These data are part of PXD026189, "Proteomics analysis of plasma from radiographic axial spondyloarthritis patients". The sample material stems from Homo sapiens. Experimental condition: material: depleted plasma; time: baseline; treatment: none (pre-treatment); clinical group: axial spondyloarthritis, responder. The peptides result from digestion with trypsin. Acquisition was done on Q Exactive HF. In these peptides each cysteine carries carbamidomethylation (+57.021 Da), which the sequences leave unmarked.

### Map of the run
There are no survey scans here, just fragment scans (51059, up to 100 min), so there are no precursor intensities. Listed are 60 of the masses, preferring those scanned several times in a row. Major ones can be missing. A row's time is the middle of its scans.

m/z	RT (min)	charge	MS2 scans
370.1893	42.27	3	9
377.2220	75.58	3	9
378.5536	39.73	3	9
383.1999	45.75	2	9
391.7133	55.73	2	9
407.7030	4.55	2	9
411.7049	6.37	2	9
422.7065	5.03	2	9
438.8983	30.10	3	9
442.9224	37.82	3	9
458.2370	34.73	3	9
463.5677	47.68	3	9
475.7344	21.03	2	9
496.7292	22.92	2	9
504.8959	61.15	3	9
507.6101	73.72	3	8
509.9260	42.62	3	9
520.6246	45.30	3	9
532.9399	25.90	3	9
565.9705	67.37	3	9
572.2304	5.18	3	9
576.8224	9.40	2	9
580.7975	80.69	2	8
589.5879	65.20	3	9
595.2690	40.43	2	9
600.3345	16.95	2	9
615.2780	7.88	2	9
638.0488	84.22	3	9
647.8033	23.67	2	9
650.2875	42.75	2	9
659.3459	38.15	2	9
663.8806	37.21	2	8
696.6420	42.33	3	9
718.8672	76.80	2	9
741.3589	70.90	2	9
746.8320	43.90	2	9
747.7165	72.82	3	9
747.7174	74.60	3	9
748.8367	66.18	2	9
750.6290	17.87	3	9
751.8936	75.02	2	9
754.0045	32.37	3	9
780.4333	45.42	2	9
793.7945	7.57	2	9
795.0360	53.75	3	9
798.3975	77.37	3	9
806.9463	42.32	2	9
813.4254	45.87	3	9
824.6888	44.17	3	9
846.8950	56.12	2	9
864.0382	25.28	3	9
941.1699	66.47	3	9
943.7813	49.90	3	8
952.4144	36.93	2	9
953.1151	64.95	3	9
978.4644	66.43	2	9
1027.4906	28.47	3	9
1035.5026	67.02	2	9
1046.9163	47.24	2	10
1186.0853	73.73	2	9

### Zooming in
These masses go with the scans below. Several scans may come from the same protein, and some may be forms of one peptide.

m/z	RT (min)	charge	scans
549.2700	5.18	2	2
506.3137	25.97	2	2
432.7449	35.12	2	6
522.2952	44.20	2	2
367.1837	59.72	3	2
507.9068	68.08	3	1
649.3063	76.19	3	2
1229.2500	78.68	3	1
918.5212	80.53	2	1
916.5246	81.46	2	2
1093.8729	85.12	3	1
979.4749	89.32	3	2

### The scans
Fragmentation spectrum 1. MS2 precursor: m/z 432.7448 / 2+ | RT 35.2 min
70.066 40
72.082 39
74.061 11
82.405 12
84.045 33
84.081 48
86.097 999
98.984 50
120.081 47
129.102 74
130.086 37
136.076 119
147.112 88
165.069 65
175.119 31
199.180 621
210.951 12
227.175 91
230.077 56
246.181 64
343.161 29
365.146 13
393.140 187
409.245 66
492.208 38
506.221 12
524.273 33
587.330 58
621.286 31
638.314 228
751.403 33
Peaks accounted for:
| m/z | ion |
|---|---|
| 147.112 | y1 |
| 246.181 | y2 |
| 409.245 | y3 |
| 524.273 | y4 |
| 638.314 | y5 |
| 751.403 | y6 |
| 227.175 | b2 |
| 129.102 | y1-H2O |
| 130.086 | y1-NH3 |
| 621.286 | y5-NH3 |
| 199.180 | a2 |
| 230.077 | internal ND |
| 343.161 | internal IND |
| 393.140 | internal NDY |
| 492.208 | internal NDYV |
| 506.221 | internal INDY |
| 72.082 | imm V |
| 84.081 | imm K-NH3 |
| 86.097 | imm L/I |
| 136.076 | imm Y |
Sequence: LINDYVK (prob. 99%)
Source protein: Alpha-1-antichymotrypsin (SERPINA3, P01011)

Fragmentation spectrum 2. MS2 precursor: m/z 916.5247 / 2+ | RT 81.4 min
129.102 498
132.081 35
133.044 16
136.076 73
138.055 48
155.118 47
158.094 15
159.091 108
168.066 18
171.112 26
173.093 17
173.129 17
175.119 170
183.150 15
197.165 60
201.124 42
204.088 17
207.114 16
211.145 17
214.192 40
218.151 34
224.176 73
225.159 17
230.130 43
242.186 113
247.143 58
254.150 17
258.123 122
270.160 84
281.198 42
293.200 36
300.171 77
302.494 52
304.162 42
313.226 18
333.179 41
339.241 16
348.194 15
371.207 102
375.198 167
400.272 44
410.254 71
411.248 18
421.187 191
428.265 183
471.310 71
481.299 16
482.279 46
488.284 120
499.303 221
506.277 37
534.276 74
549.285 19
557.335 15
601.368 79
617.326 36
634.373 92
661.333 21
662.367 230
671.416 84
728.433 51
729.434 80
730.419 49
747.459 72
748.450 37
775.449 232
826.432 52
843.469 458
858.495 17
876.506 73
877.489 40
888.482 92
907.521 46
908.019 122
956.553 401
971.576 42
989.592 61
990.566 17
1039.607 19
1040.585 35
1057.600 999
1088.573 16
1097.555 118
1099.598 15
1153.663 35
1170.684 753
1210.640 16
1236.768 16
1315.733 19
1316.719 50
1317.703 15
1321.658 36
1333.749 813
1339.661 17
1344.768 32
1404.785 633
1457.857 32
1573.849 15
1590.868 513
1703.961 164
Peaks accounted for:
| m/z | ion |
|---|---|
| 175.119 | y1 |
| 304.162 | y2 |
| 375.198 | y3 |
| 488.284 | y4 |
| 601.368 | y5 |
| 843.469 | y7 |
| 956.553 | y8 |
| 1057.600 | y9 |
| 1170.684 | y10 |
| 1333.749 | y11 |
| 1404.785 | y12 |
| 1590.868 | y13 |
| 1703.961 | y14 |
| 242.186 | b2 |
| 428.265 | b3 |
| 499.303 | b4 |
| 662.367 | b5 |
| 775.449 | b6 |
| 876.506 | b7 |
| 989.592 | b8 |
| 1344.768 | b11 |
| 1457.857 | b12 |
| 158.094 | y1-NH3 |
| 1153.663 | y10-NH3 |
| 1315.733 | y11-H2O |
| 1316.719 | y11-NH3 |
| 1573.849 | y13-NH3 |
| 224.176 | b2-H2O |
| 225.159 | b2-NH3 |
| 410.254 | b3-H2O |
| 482.279 | b4-NH3 |
| 858.495 | b7-H2O |
| 971.576 | b8-H2O |
| 214.192 | a2 |
| 400.272 | a3 |
| 471.310 | a4 |
| 634.373 | a5 |
| 747.459 | a6 |
| 907.521 | precursor-H2O++ |
| 908.019 | precursor-NH3++ |
| 230.130 | internal WA-CO |
| 258.123 | internal WA |
| 300.171 | internal LW |
| 348.194 | internal AYL |
| 371.207 | internal LWA |
| 421.187 | internal WAY |
| 136.076 | imm Y |
| 159.091 | imm W |
Sequence: KLWAYLTINQLLAER (prob. 99%)
Source protein: Inter-alpha-trypsin inhibitor heavy chain H2 (ITIH2, P19823)

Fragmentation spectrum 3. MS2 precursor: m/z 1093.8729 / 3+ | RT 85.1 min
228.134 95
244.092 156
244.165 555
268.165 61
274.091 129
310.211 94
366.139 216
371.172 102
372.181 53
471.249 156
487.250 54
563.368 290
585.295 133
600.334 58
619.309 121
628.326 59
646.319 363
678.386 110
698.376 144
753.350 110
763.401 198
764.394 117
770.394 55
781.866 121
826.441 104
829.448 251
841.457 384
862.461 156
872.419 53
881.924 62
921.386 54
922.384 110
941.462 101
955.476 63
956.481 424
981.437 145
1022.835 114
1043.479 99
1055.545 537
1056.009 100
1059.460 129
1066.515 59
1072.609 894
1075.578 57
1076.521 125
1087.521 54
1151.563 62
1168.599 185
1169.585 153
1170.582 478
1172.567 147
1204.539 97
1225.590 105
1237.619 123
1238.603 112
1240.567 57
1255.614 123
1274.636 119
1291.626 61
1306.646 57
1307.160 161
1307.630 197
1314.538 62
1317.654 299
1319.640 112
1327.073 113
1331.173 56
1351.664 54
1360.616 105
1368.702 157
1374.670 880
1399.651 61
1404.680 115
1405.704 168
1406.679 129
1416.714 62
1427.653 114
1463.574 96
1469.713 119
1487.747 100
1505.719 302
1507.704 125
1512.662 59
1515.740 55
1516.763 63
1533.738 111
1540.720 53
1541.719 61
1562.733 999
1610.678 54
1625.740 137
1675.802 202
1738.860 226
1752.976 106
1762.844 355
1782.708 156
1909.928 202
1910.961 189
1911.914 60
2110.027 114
Peaks accounted for:
| m/z | ion |
|---|---|
| 563.368 | y4 |
| 678.386 | y5 |
| 841.457 | y6 |
| 956.481 | y7 |
| 1055.545 | y8 |
| 1170.582 | y9 |
| 1317.654 | y10 |
| 1374.670 | y11 |
| 1505.719 | y12 |
| 753.350 | y12++ |
| 1562.733 | y13 |
| 781.866 | y13++ |
| 1675.802 | y14 |
| 1762.844 | y15 |
| 881.924 | y15++ |
| 1909.928 | y16 |
| 955.476 | y16++ |
| 2110.027 | y18 |
| 1404.680 | y24++ |
| 471.249 | b4 |
| 585.295 | b5 |
| 698.376 | b6 |
| 826.441 | b7 |
| 941.462 | b8 |
| 1169.585 | b10 |
| 1516.763 | b13 |
| 1151.563 | b10-H2O |
| 1238.603 | b11-H2O |
| 1351.664 | b12-H2O |
| 1087.521 | precursor-H2O+++ |
| 228.134 | internal NI |
| 244.092 | internal EN |
Sequence: NVKENIQDN[Deamidated]ISLFSLGMGFDVDYDFLKR as its M+1 isotope (prob. 90%)
Source protein: Inter-alpha-trypsin inhibitor heavy chain H2 (ITIH2, P19823)

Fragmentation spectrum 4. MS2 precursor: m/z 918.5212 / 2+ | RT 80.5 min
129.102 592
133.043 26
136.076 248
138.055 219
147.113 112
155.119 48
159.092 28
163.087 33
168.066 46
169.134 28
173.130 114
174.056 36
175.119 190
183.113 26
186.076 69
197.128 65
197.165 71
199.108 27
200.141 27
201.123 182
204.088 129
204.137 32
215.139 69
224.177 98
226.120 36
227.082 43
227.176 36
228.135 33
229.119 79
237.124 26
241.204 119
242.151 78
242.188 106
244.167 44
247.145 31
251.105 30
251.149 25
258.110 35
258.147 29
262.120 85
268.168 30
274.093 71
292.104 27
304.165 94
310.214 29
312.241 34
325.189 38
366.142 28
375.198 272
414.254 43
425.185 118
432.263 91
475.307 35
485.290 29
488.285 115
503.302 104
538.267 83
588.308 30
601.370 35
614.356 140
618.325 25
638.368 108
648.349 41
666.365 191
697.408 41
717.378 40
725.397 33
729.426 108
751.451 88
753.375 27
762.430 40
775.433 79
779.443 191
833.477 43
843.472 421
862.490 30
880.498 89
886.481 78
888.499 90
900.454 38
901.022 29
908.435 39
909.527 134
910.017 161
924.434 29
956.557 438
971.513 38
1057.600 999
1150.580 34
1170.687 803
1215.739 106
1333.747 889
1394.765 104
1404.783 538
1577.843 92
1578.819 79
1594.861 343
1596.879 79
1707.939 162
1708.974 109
Compared with scan 2, this peptide measures about 3.99 Da heavier. Shared peaks include scan 2's y4, y5, y7, y8, y9, y10, y11 and y12. Shifted by that mass: scan 2's b3 to 432.263, b4 to 503.302, b5 to 666.365, b6 to 779.443, b7 to 880.498.
Peaks accounted for:
| m/z | ion |
|---|---|
| 175.119 | y1 |
| 304.165 | y2 |
| 375.198 | y3 |
| 488.285 | y4 |
| 601.370 | y5 |
| 729.426 | y6 |
| 843.472 | y7 |
| 956.557 | y8 |
| 1057.600 | y9 |
| 1170.687 | y10 |
| 1333.747 | y11 |
| 1404.783 | y12 |
| 1594.861 | y13 |
| 1707.939 | y14 |
| 242.188 | b2 |
| 432.263 | b3 |
| 503.302 | b4 |
| 666.365 | b5 |
| 779.443 | b6 |
| 880.498 | b7 |
| 1577.843 | y13-NH3 |
| 224.177 | b2-H2O |
| 414.254 | b3-H2O |
| 485.290 | b4-H2O |
| 648.349 | b5-H2O |
| 762.430 | b6-NH3 |
| 862.490 | b7-H2O |
| 475.307 | a4 |
| 638.368 | a5 |
| 751.451 | a6 |
| 909.527 | precursor-H2O++ |
| 910.017 | precursor-NH3++ |
| 197.128 | internal LT-H2O |
| 200.141 | internal IN-CO |
| 215.139 | internal LT |
| 227.176 | internal LL |
| 228.135 | internal IN |
| 242.151 | internal QL |
| 262.120 | internal W[Trp->Kynurenin]A |
| 425.185 | internal W[Trp->Kynurenin]AY |
| 538.267 | internal LW[Trp->Kynurenin]AY |
| 136.076 | imm Y |
| 159.092 | imm W |
Sequence: KLW[Trp->Kynurenin]AYLTINQLLAER (prob. 90%)
Source protein: Inter-alpha-trypsin inhibitor heavy chain H2 (ITIH2, P19823)

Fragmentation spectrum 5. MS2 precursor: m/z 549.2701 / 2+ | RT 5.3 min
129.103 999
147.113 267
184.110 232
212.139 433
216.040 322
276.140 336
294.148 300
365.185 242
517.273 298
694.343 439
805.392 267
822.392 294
Peaks accounted for:
| m/z | ion |
|---|---|
| 147.113 | y1 |
| 294.148 | y2 |
| 365.185 | y3 |
| 694.343 | y6 |
| 276.140 | b2 |
| 129.103 | y1-H2O |
| 212.139 | b2-CH4SO |
| 517.273 | precursor-CH4SO++ |
Sequence: M[Oxidation]KQTVEAM[Oxidation]K (prob. 99%)
Source protein: Inter-alpha-trypsin inhibitor heavy chain H2 (ITIH2, P19823)

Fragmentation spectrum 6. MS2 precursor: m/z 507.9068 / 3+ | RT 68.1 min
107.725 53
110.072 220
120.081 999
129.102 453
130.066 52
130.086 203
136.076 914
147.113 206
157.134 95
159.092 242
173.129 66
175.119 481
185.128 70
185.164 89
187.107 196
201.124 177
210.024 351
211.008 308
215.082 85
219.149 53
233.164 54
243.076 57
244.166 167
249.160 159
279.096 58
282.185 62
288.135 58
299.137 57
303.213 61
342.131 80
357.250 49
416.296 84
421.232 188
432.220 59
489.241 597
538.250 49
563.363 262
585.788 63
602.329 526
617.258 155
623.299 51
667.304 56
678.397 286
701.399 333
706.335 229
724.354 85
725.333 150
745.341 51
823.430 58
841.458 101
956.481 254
Peaks accounted for:
| m/z | ion |
|---|---|
| 175.119 | y1 |
| 303.213 | y2 |
| 416.296 | y3 |
| 563.363 | y4 |
| 282.185 | y4++ |
| 678.397 | y5 |
| 841.458 | y6 |
| 421.232 | y6++ |
| 956.481 | y7 |
| 585.788 | y9++ |
| 823.430 | y6-H2O |
| 288.135 | b3-CH4SO |
| 617.258 | b6-CH4SO |
| 120.081 | imm F |
| 136.076 | imm Y |
Sequence: M[Oxidation]GFDVDYDFLKR (prob. 99%)
Source protein: Inter-alpha-trypsin inhibitor heavy chain H2 (ITIH2, P19823)

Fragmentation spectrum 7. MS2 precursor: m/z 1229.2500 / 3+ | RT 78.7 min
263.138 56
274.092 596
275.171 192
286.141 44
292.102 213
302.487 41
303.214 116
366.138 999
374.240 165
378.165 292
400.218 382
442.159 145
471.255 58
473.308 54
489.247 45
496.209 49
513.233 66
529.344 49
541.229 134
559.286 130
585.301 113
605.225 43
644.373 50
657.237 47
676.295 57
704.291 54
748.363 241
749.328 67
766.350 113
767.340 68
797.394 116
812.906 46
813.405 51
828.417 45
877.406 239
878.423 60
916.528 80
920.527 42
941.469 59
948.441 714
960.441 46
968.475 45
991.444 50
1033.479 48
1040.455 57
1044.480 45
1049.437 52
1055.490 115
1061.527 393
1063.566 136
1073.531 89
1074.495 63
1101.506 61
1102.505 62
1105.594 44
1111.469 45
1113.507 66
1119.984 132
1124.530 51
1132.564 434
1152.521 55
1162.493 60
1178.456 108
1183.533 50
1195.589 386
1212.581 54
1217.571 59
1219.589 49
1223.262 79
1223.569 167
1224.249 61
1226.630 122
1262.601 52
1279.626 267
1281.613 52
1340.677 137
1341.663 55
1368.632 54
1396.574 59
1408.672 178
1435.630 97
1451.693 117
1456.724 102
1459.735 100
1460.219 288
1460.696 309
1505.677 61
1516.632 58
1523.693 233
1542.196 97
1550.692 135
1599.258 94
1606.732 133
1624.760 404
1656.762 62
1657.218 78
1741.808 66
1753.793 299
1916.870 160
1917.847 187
Peaks accounted for:
| m/z | ion |
|---|---|
| 275.171 | y3 |
| 374.240 | y4 |
| 473.308 | y5 |
| 916.528 | y10 |
| 1063.566 | y11 |
| 1226.630 | y12 |
| 1340.677 | y13 |
| 812.906 | y15++ |
| 1460.219 | y27++ |
| 489.247 | b4 |
| 766.350 | b6 |
| 1101.506 | b9 |
| 1606.732 | b28++ |
| 1459.735 | y14-H2O |
| 1460.696 | y14-NH3 |
| 1033.479 | y19-NH3++ |
| 1451.693 | y27-NH3++ |
| 749.328 | b6-NH3 |
| 1223.262 | precursor-NH3+++ |
| 813.405 | y15++ 13C |
| 1102.505 | b9 13C |
Sequence: NVQFNYPHTSVTDVTQN[Deamidated]NFHNYFGGSEIVVAGK as its M+1 isotope (prob. 30%); or NVQFNYPHTSVTDVTQ[Deamidated]NN[Deamidated]FHNYFGGSEIVVAGK (prob. 15%); or NVQFNYPHTSVTDVTQN[Deamidated]N[Deamidated]FHNYFGGSEIVVAGK (prob. 10%); or NVQFNYPHTSVTDVTQ[Deamidated]N[Deamidated]NFHNYFGGSEIVVAGK (prob. 10%); or none of these (prob. 35%)
Source protein: Inter-alpha-trypsin inhibitor heavy chain H2 (ITIH2, P19823), if the peptide is right

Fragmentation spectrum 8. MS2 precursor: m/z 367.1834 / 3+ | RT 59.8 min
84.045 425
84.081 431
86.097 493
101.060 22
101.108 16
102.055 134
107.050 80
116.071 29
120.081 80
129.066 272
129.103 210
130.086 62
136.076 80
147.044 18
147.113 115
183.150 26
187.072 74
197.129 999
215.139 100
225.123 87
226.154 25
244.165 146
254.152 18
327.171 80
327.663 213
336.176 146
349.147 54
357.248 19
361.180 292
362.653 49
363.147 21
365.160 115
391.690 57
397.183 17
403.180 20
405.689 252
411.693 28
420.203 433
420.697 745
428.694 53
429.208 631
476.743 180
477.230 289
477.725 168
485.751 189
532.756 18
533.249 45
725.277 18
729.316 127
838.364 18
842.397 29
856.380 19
Peaks accounted for:
| m/z | ion |
|---|---|
| 147.113 | y1 |
| 244.165 | y2 |
| 357.248 | y3 |
| 429.208 | y7++ |
| 485.751 | y8++ |
| 856.380 | b7 |
| 129.103 | y1-H2O |
| 130.086 | y1-NH3 |
| 226.154 | y2-H2O |
| 391.690 | y6-H2O++ |
| 420.203 | y7-H2O++ |
| 420.697 | y7-NH3++ |
| 476.743 | y8-H2O++ |
| 477.230 | y8-NH3++ |
| 225.123 | b2-H2O |
| 725.277 | b6-H2O |
| 838.364 | b7-H2O |
| 102.055 | a1 |
| 215.139 | a2 |
| 361.180 | precursor-H2O+++ |
| 84.045 | imm E-H2O |
| 84.081 | imm K-NH3 |
| 86.097 | imm L/I |
| 101.108 | imm K |
| 136.076 | imm Y |
Sequence: EIGELYLPK with a calcium ion in place of two protons (+37.947 Da); the site is not settled (prob. 90%)
Source protein: Alpha-1-antichymotrypsin (SERPINA3, P01011)

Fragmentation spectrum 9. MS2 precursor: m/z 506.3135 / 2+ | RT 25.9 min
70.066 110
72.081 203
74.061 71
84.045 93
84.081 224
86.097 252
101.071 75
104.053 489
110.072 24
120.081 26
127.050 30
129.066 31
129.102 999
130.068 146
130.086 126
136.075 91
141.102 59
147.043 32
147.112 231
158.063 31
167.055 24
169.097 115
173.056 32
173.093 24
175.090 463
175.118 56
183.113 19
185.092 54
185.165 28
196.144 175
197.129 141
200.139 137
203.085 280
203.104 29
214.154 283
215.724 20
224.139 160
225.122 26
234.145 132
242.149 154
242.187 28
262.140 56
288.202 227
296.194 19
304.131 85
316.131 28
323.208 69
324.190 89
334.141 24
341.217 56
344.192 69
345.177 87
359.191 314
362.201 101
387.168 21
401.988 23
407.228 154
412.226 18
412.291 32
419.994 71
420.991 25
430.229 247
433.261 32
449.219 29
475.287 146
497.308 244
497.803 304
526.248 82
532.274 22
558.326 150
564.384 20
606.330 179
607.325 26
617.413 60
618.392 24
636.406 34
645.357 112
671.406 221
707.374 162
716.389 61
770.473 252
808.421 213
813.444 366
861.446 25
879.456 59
Peaks accounted for:
| m/z | ion |
|---|---|
| 147.112 | y1 |
| 262.140 | y2 |
| 359.191 | y3 |
| 430.229 | y4 |
| 558.326 | y5 |
| 671.406 | y6 |
| 770.473 | y7 |
| 242.149 | b2 |
| 341.217 | b3 |
| 433.261 | b8++ |
| 129.102 | y1-H2O |
| 130.086 | y1-NH3 |
| 224.139 | b2-H2O |
| 225.122 | b2-NH3 |
| 323.208 | b3-H2O |
| 324.190 | b3-NH3 |
| 564.384 | b5-H2O |
| 636.406 | b6-NH3 |
| 101.071 | a1 |
| 214.154 | a2 |
| 497.308 | precursor-H2O++ |
| 497.803 | precursor-NH3++ |
| 412.291 | internal VLKA |
| 70.066 | imm P |
| 72.081 | imm V |
| 84.045 | imm Q-NH3 |
| 84.081 | imm K-NH3 |
| 86.097 | imm L/I |
Sequence: QLVLKAPDK (prob. 99%)
Source protein: Alpha-1-antichymotrypsin (SERPINA3, P01011)
Probable second peptide in the scan: MATTMIQSK, 2+, precursor 505.75. Ions: b2 203.085, y2 234.145, b3 304.131, y3 362.201, y4 475.287, y5 606.330, y6 707.374, y7 808.421, y8 879.456

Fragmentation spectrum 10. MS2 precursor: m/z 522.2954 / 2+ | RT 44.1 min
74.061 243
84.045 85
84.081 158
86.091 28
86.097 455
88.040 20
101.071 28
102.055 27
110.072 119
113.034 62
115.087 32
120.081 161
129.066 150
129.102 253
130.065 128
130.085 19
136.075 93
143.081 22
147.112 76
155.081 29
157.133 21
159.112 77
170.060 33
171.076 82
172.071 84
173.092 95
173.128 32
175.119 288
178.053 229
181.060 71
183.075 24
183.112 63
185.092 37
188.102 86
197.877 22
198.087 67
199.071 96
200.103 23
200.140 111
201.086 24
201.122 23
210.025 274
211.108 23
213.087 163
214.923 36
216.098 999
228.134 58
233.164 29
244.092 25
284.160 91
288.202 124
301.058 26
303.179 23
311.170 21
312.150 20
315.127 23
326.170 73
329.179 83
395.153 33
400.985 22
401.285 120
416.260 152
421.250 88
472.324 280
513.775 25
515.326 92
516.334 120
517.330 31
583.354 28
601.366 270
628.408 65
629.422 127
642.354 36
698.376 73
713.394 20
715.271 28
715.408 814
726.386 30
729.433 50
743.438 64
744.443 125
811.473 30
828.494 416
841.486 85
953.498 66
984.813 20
Peaks accounted for:
| m/z | ion |
|---|---|
| 175.119 | y1 |
| 288.202 | y2 |
| 401.285 | y3 |
| 472.324 | y4 |
| 601.366 | y5 |
| 715.408 | y6 |
| 828.494 | y7 |
| 216.098 | b2 |
| 329.179 | b3 |
| 583.354 | y5-H2O |
| 698.376 | y6-NH3 |
| 811.473 | y7-NH3 |
| 198.087 | b2-H2O |
| 199.071 | b2-NH3 |
| 311.170 | b3-H2O |
| 74.061 | a1 |
| 188.102 | a2 |
| 513.775 | precursor-NH3++ |
| 173.092 | internal EA-CO |
| 183.075 | internal EA-H2O |
| 200.140 | internal NI-CO |
| 201.086 | internal EA |
| 228.134 | internal NI |
| 244.092 | internal NE |
| 315.127 | internal NEA |
| 84.045 | imm E-H2O |
| 86.097 | imm L/I |
| 102.055 | imm E |
Sequence: TNINEALLR (prob. 99%)
Source protein: Inter-alpha-trypsin inhibitor heavy chain H2 (ITIH2, P19823)

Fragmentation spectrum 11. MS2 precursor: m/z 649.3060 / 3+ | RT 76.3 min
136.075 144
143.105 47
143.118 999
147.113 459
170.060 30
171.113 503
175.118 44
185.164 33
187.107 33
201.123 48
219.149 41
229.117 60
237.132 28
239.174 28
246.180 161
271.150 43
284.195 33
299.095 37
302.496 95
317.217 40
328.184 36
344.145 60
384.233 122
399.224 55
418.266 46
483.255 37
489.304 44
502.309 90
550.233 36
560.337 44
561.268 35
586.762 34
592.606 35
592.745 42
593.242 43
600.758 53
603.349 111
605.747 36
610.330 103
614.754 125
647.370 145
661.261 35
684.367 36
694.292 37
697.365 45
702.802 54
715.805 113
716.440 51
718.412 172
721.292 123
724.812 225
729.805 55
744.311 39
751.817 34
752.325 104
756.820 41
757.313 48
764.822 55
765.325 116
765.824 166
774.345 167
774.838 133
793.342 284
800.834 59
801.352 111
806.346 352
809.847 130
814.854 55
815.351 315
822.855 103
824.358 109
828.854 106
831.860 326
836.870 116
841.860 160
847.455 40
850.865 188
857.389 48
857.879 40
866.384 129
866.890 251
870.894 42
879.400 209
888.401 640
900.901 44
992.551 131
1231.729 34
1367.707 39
Peaks accounted for:
| m/z | ion |
|---|---|
| 147.113 | y1 |
| 246.180 | y2 |
| 317.217 | y3 |
| 418.266 | y4 |
| 489.304 | y5 |
| 560.337 | y6 |
| 647.370 | y7 |
| 718.412 | y8 |
| 847.455 | y9 |
| 586.762 | y12++ |
| 724.812 | y14++ |
| 774.345 | y15++ |
| 831.860 | y16++ |
| 888.401 | y17++ |
| 592.606 | y17+++ |
| 171.113 | b2 |
| 284.195 | b3 |
| 399.224 | b4 |
| 201.123 | y4-NH3++ |
| 715.805 | y14-H2O++ |
| 765.824 | y15-NH3++ |
| 822.855 | y16-H2O++ |
| 879.400 | y17-H2O++ |
| 143.118 | a2 |
| 229.117 | internal LD |
| 328.184 | internal VLD |
Sequence: AVLDVFEEGTEASAATAVK and a calcium ion in place of two protons (+37.947 Da), position not fixed by the fragments (prob. 90%)
Source protein: Alpha-1-antichymotrypsin (SERPINA3, P01011)

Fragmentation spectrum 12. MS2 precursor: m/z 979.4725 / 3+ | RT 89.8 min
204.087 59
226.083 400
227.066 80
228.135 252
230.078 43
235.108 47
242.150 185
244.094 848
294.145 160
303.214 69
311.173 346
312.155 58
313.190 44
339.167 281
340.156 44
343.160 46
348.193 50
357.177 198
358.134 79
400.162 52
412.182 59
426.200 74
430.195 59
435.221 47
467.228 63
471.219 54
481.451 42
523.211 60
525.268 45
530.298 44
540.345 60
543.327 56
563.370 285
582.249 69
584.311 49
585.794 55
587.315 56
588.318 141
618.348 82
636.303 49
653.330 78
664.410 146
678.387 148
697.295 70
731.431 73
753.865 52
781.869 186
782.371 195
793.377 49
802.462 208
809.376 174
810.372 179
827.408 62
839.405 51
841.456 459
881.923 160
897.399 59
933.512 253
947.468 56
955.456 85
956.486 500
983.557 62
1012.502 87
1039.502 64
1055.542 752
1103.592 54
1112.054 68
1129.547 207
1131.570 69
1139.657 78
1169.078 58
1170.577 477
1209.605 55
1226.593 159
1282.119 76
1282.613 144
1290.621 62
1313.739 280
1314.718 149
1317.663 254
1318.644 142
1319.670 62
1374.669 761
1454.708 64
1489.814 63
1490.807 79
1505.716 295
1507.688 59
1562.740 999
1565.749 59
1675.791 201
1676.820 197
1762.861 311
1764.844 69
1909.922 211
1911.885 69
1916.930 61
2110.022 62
Compared with scan 6, this peptide measures about 1414.70 Da heavier. Shared peaks include scan 6's y2, y4, y5, y6, y7 and y9++.
Peaks accounted for:
| m/z | ion |
|---|---|
| 303.214 | y2 |
| 563.370 | y4 |
| 678.387 | y5 |
| 841.456 | y6 |
| 956.486 | y7 |
| 1055.542 | y8 |
| 1170.577 | y9 |
| 585.794 | y9++ |
| 1317.663 | y10 |
| 1505.716 | y12 |
| 781.869 | y13++ |
| 1675.791 | y14 |
| 1762.861 | y15 |
| 881.923 | y15++ |
| 1909.922 | y16 |
| 955.456 | y16++ |
| 2110.022 | y18 |
| 1112.054 | y19++ |
| 1169.078 | y20++ |
| 1226.593 | y21++ |
| 1290.621 | y22++ |
| 244.094 | b2 |
| 357.177 | b3 |
| 1374.669 | b12 |
| 1562.740 | b14 |
| 1282.119 | y22-NH3++ |
| 226.083 | b2-H2O |
| 227.066 | b2-NH3 |
| 339.167 | b3-H2O |
| 340.156 | b3-NH3 |
| 467.228 | b4-H2O |
| 582.249 | b5-H2O |
| 809.376 | b7-H2O |
| 810.372 | b7-NH3 |
| 897.399 | b8-NH3 |
| 228.135 | internal NI |
| 230.078 | internal DN |
| 235.108 | internal FS |
| 242.150 | internal IQ |
| 343.160 | internal DNI |
| 348.193 | internal SLF |
| 358.134 | internal QDN |
| 430.195 | internal DNIS |
| 435.221 | internal SLFS |
| 471.219 | internal NIQD |
| 782.371 | y13++ 13C |
| 1282.613 | y22-NH3++ 13C |
Sequence: ENIQDNISLFSLGMGFDVDYDFLKR (prob. 99%)
Source protein: Inter-alpha-trypsin inhibitor heavy chain H2 (ITIH2, P19823)

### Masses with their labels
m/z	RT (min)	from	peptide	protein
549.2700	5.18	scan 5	M[Oxidation]KQTVEAM[Oxidation]K	ITIH2
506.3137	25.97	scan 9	QLVLKAPDK	SERPINA3
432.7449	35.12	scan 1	LINDYVK	SERPINA3
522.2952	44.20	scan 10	TNINEALLR	ITIH2
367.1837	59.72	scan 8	EIGELYLPK + a calcium ion in place of two protons (+37.947 Da) (site open)	SERPINA3
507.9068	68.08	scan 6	M[Oxidation]GFDVDYDFLKR	ITIH2
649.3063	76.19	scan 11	AVLDVFEEGTEASAATAVK + a calcium ion in place of two protons (+37.947 Da) (site open)	SERPINA3
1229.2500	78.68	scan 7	NVQFNYPHTSVTDVTQN[Deamidated]NFHNYFGGSEIVVAGK as its M+1 isotope (only a guess)	ITIH2, if the peptide is right
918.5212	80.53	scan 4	KLW[Trp->Kynurenin]AYLTINQLLAER	ITIH2
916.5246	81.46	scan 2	KLWAYLTINQLLAER	ITIH2
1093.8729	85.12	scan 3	NVKENIQDN[Deamidated]ISLFSLGMGFDVDYDFLKR as its M+1 isotope	ITIH2
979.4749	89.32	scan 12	ENIQDNISLFSLGMGFDVDYDFLKR	ITIH2

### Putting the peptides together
- Scans 1, 8, 9 and 11: 4 peptides of Alpha-1-antichymotrypsin (SERPINA3, P01011). These scans cover residues 63-71, 179-185, 307-315 and 361-379 of its 423 residues.
- Scans 2, 3, 4, 5, 6, 10 and 12: 6 peptides of Inter-alpha-trypsin inhibitor heavy chain H2 (ITIH2, P19823). These scans cover residues 326-334, 386-394, 437-464 and 582-596 of its 946 residues. Scan 7 may belong here too.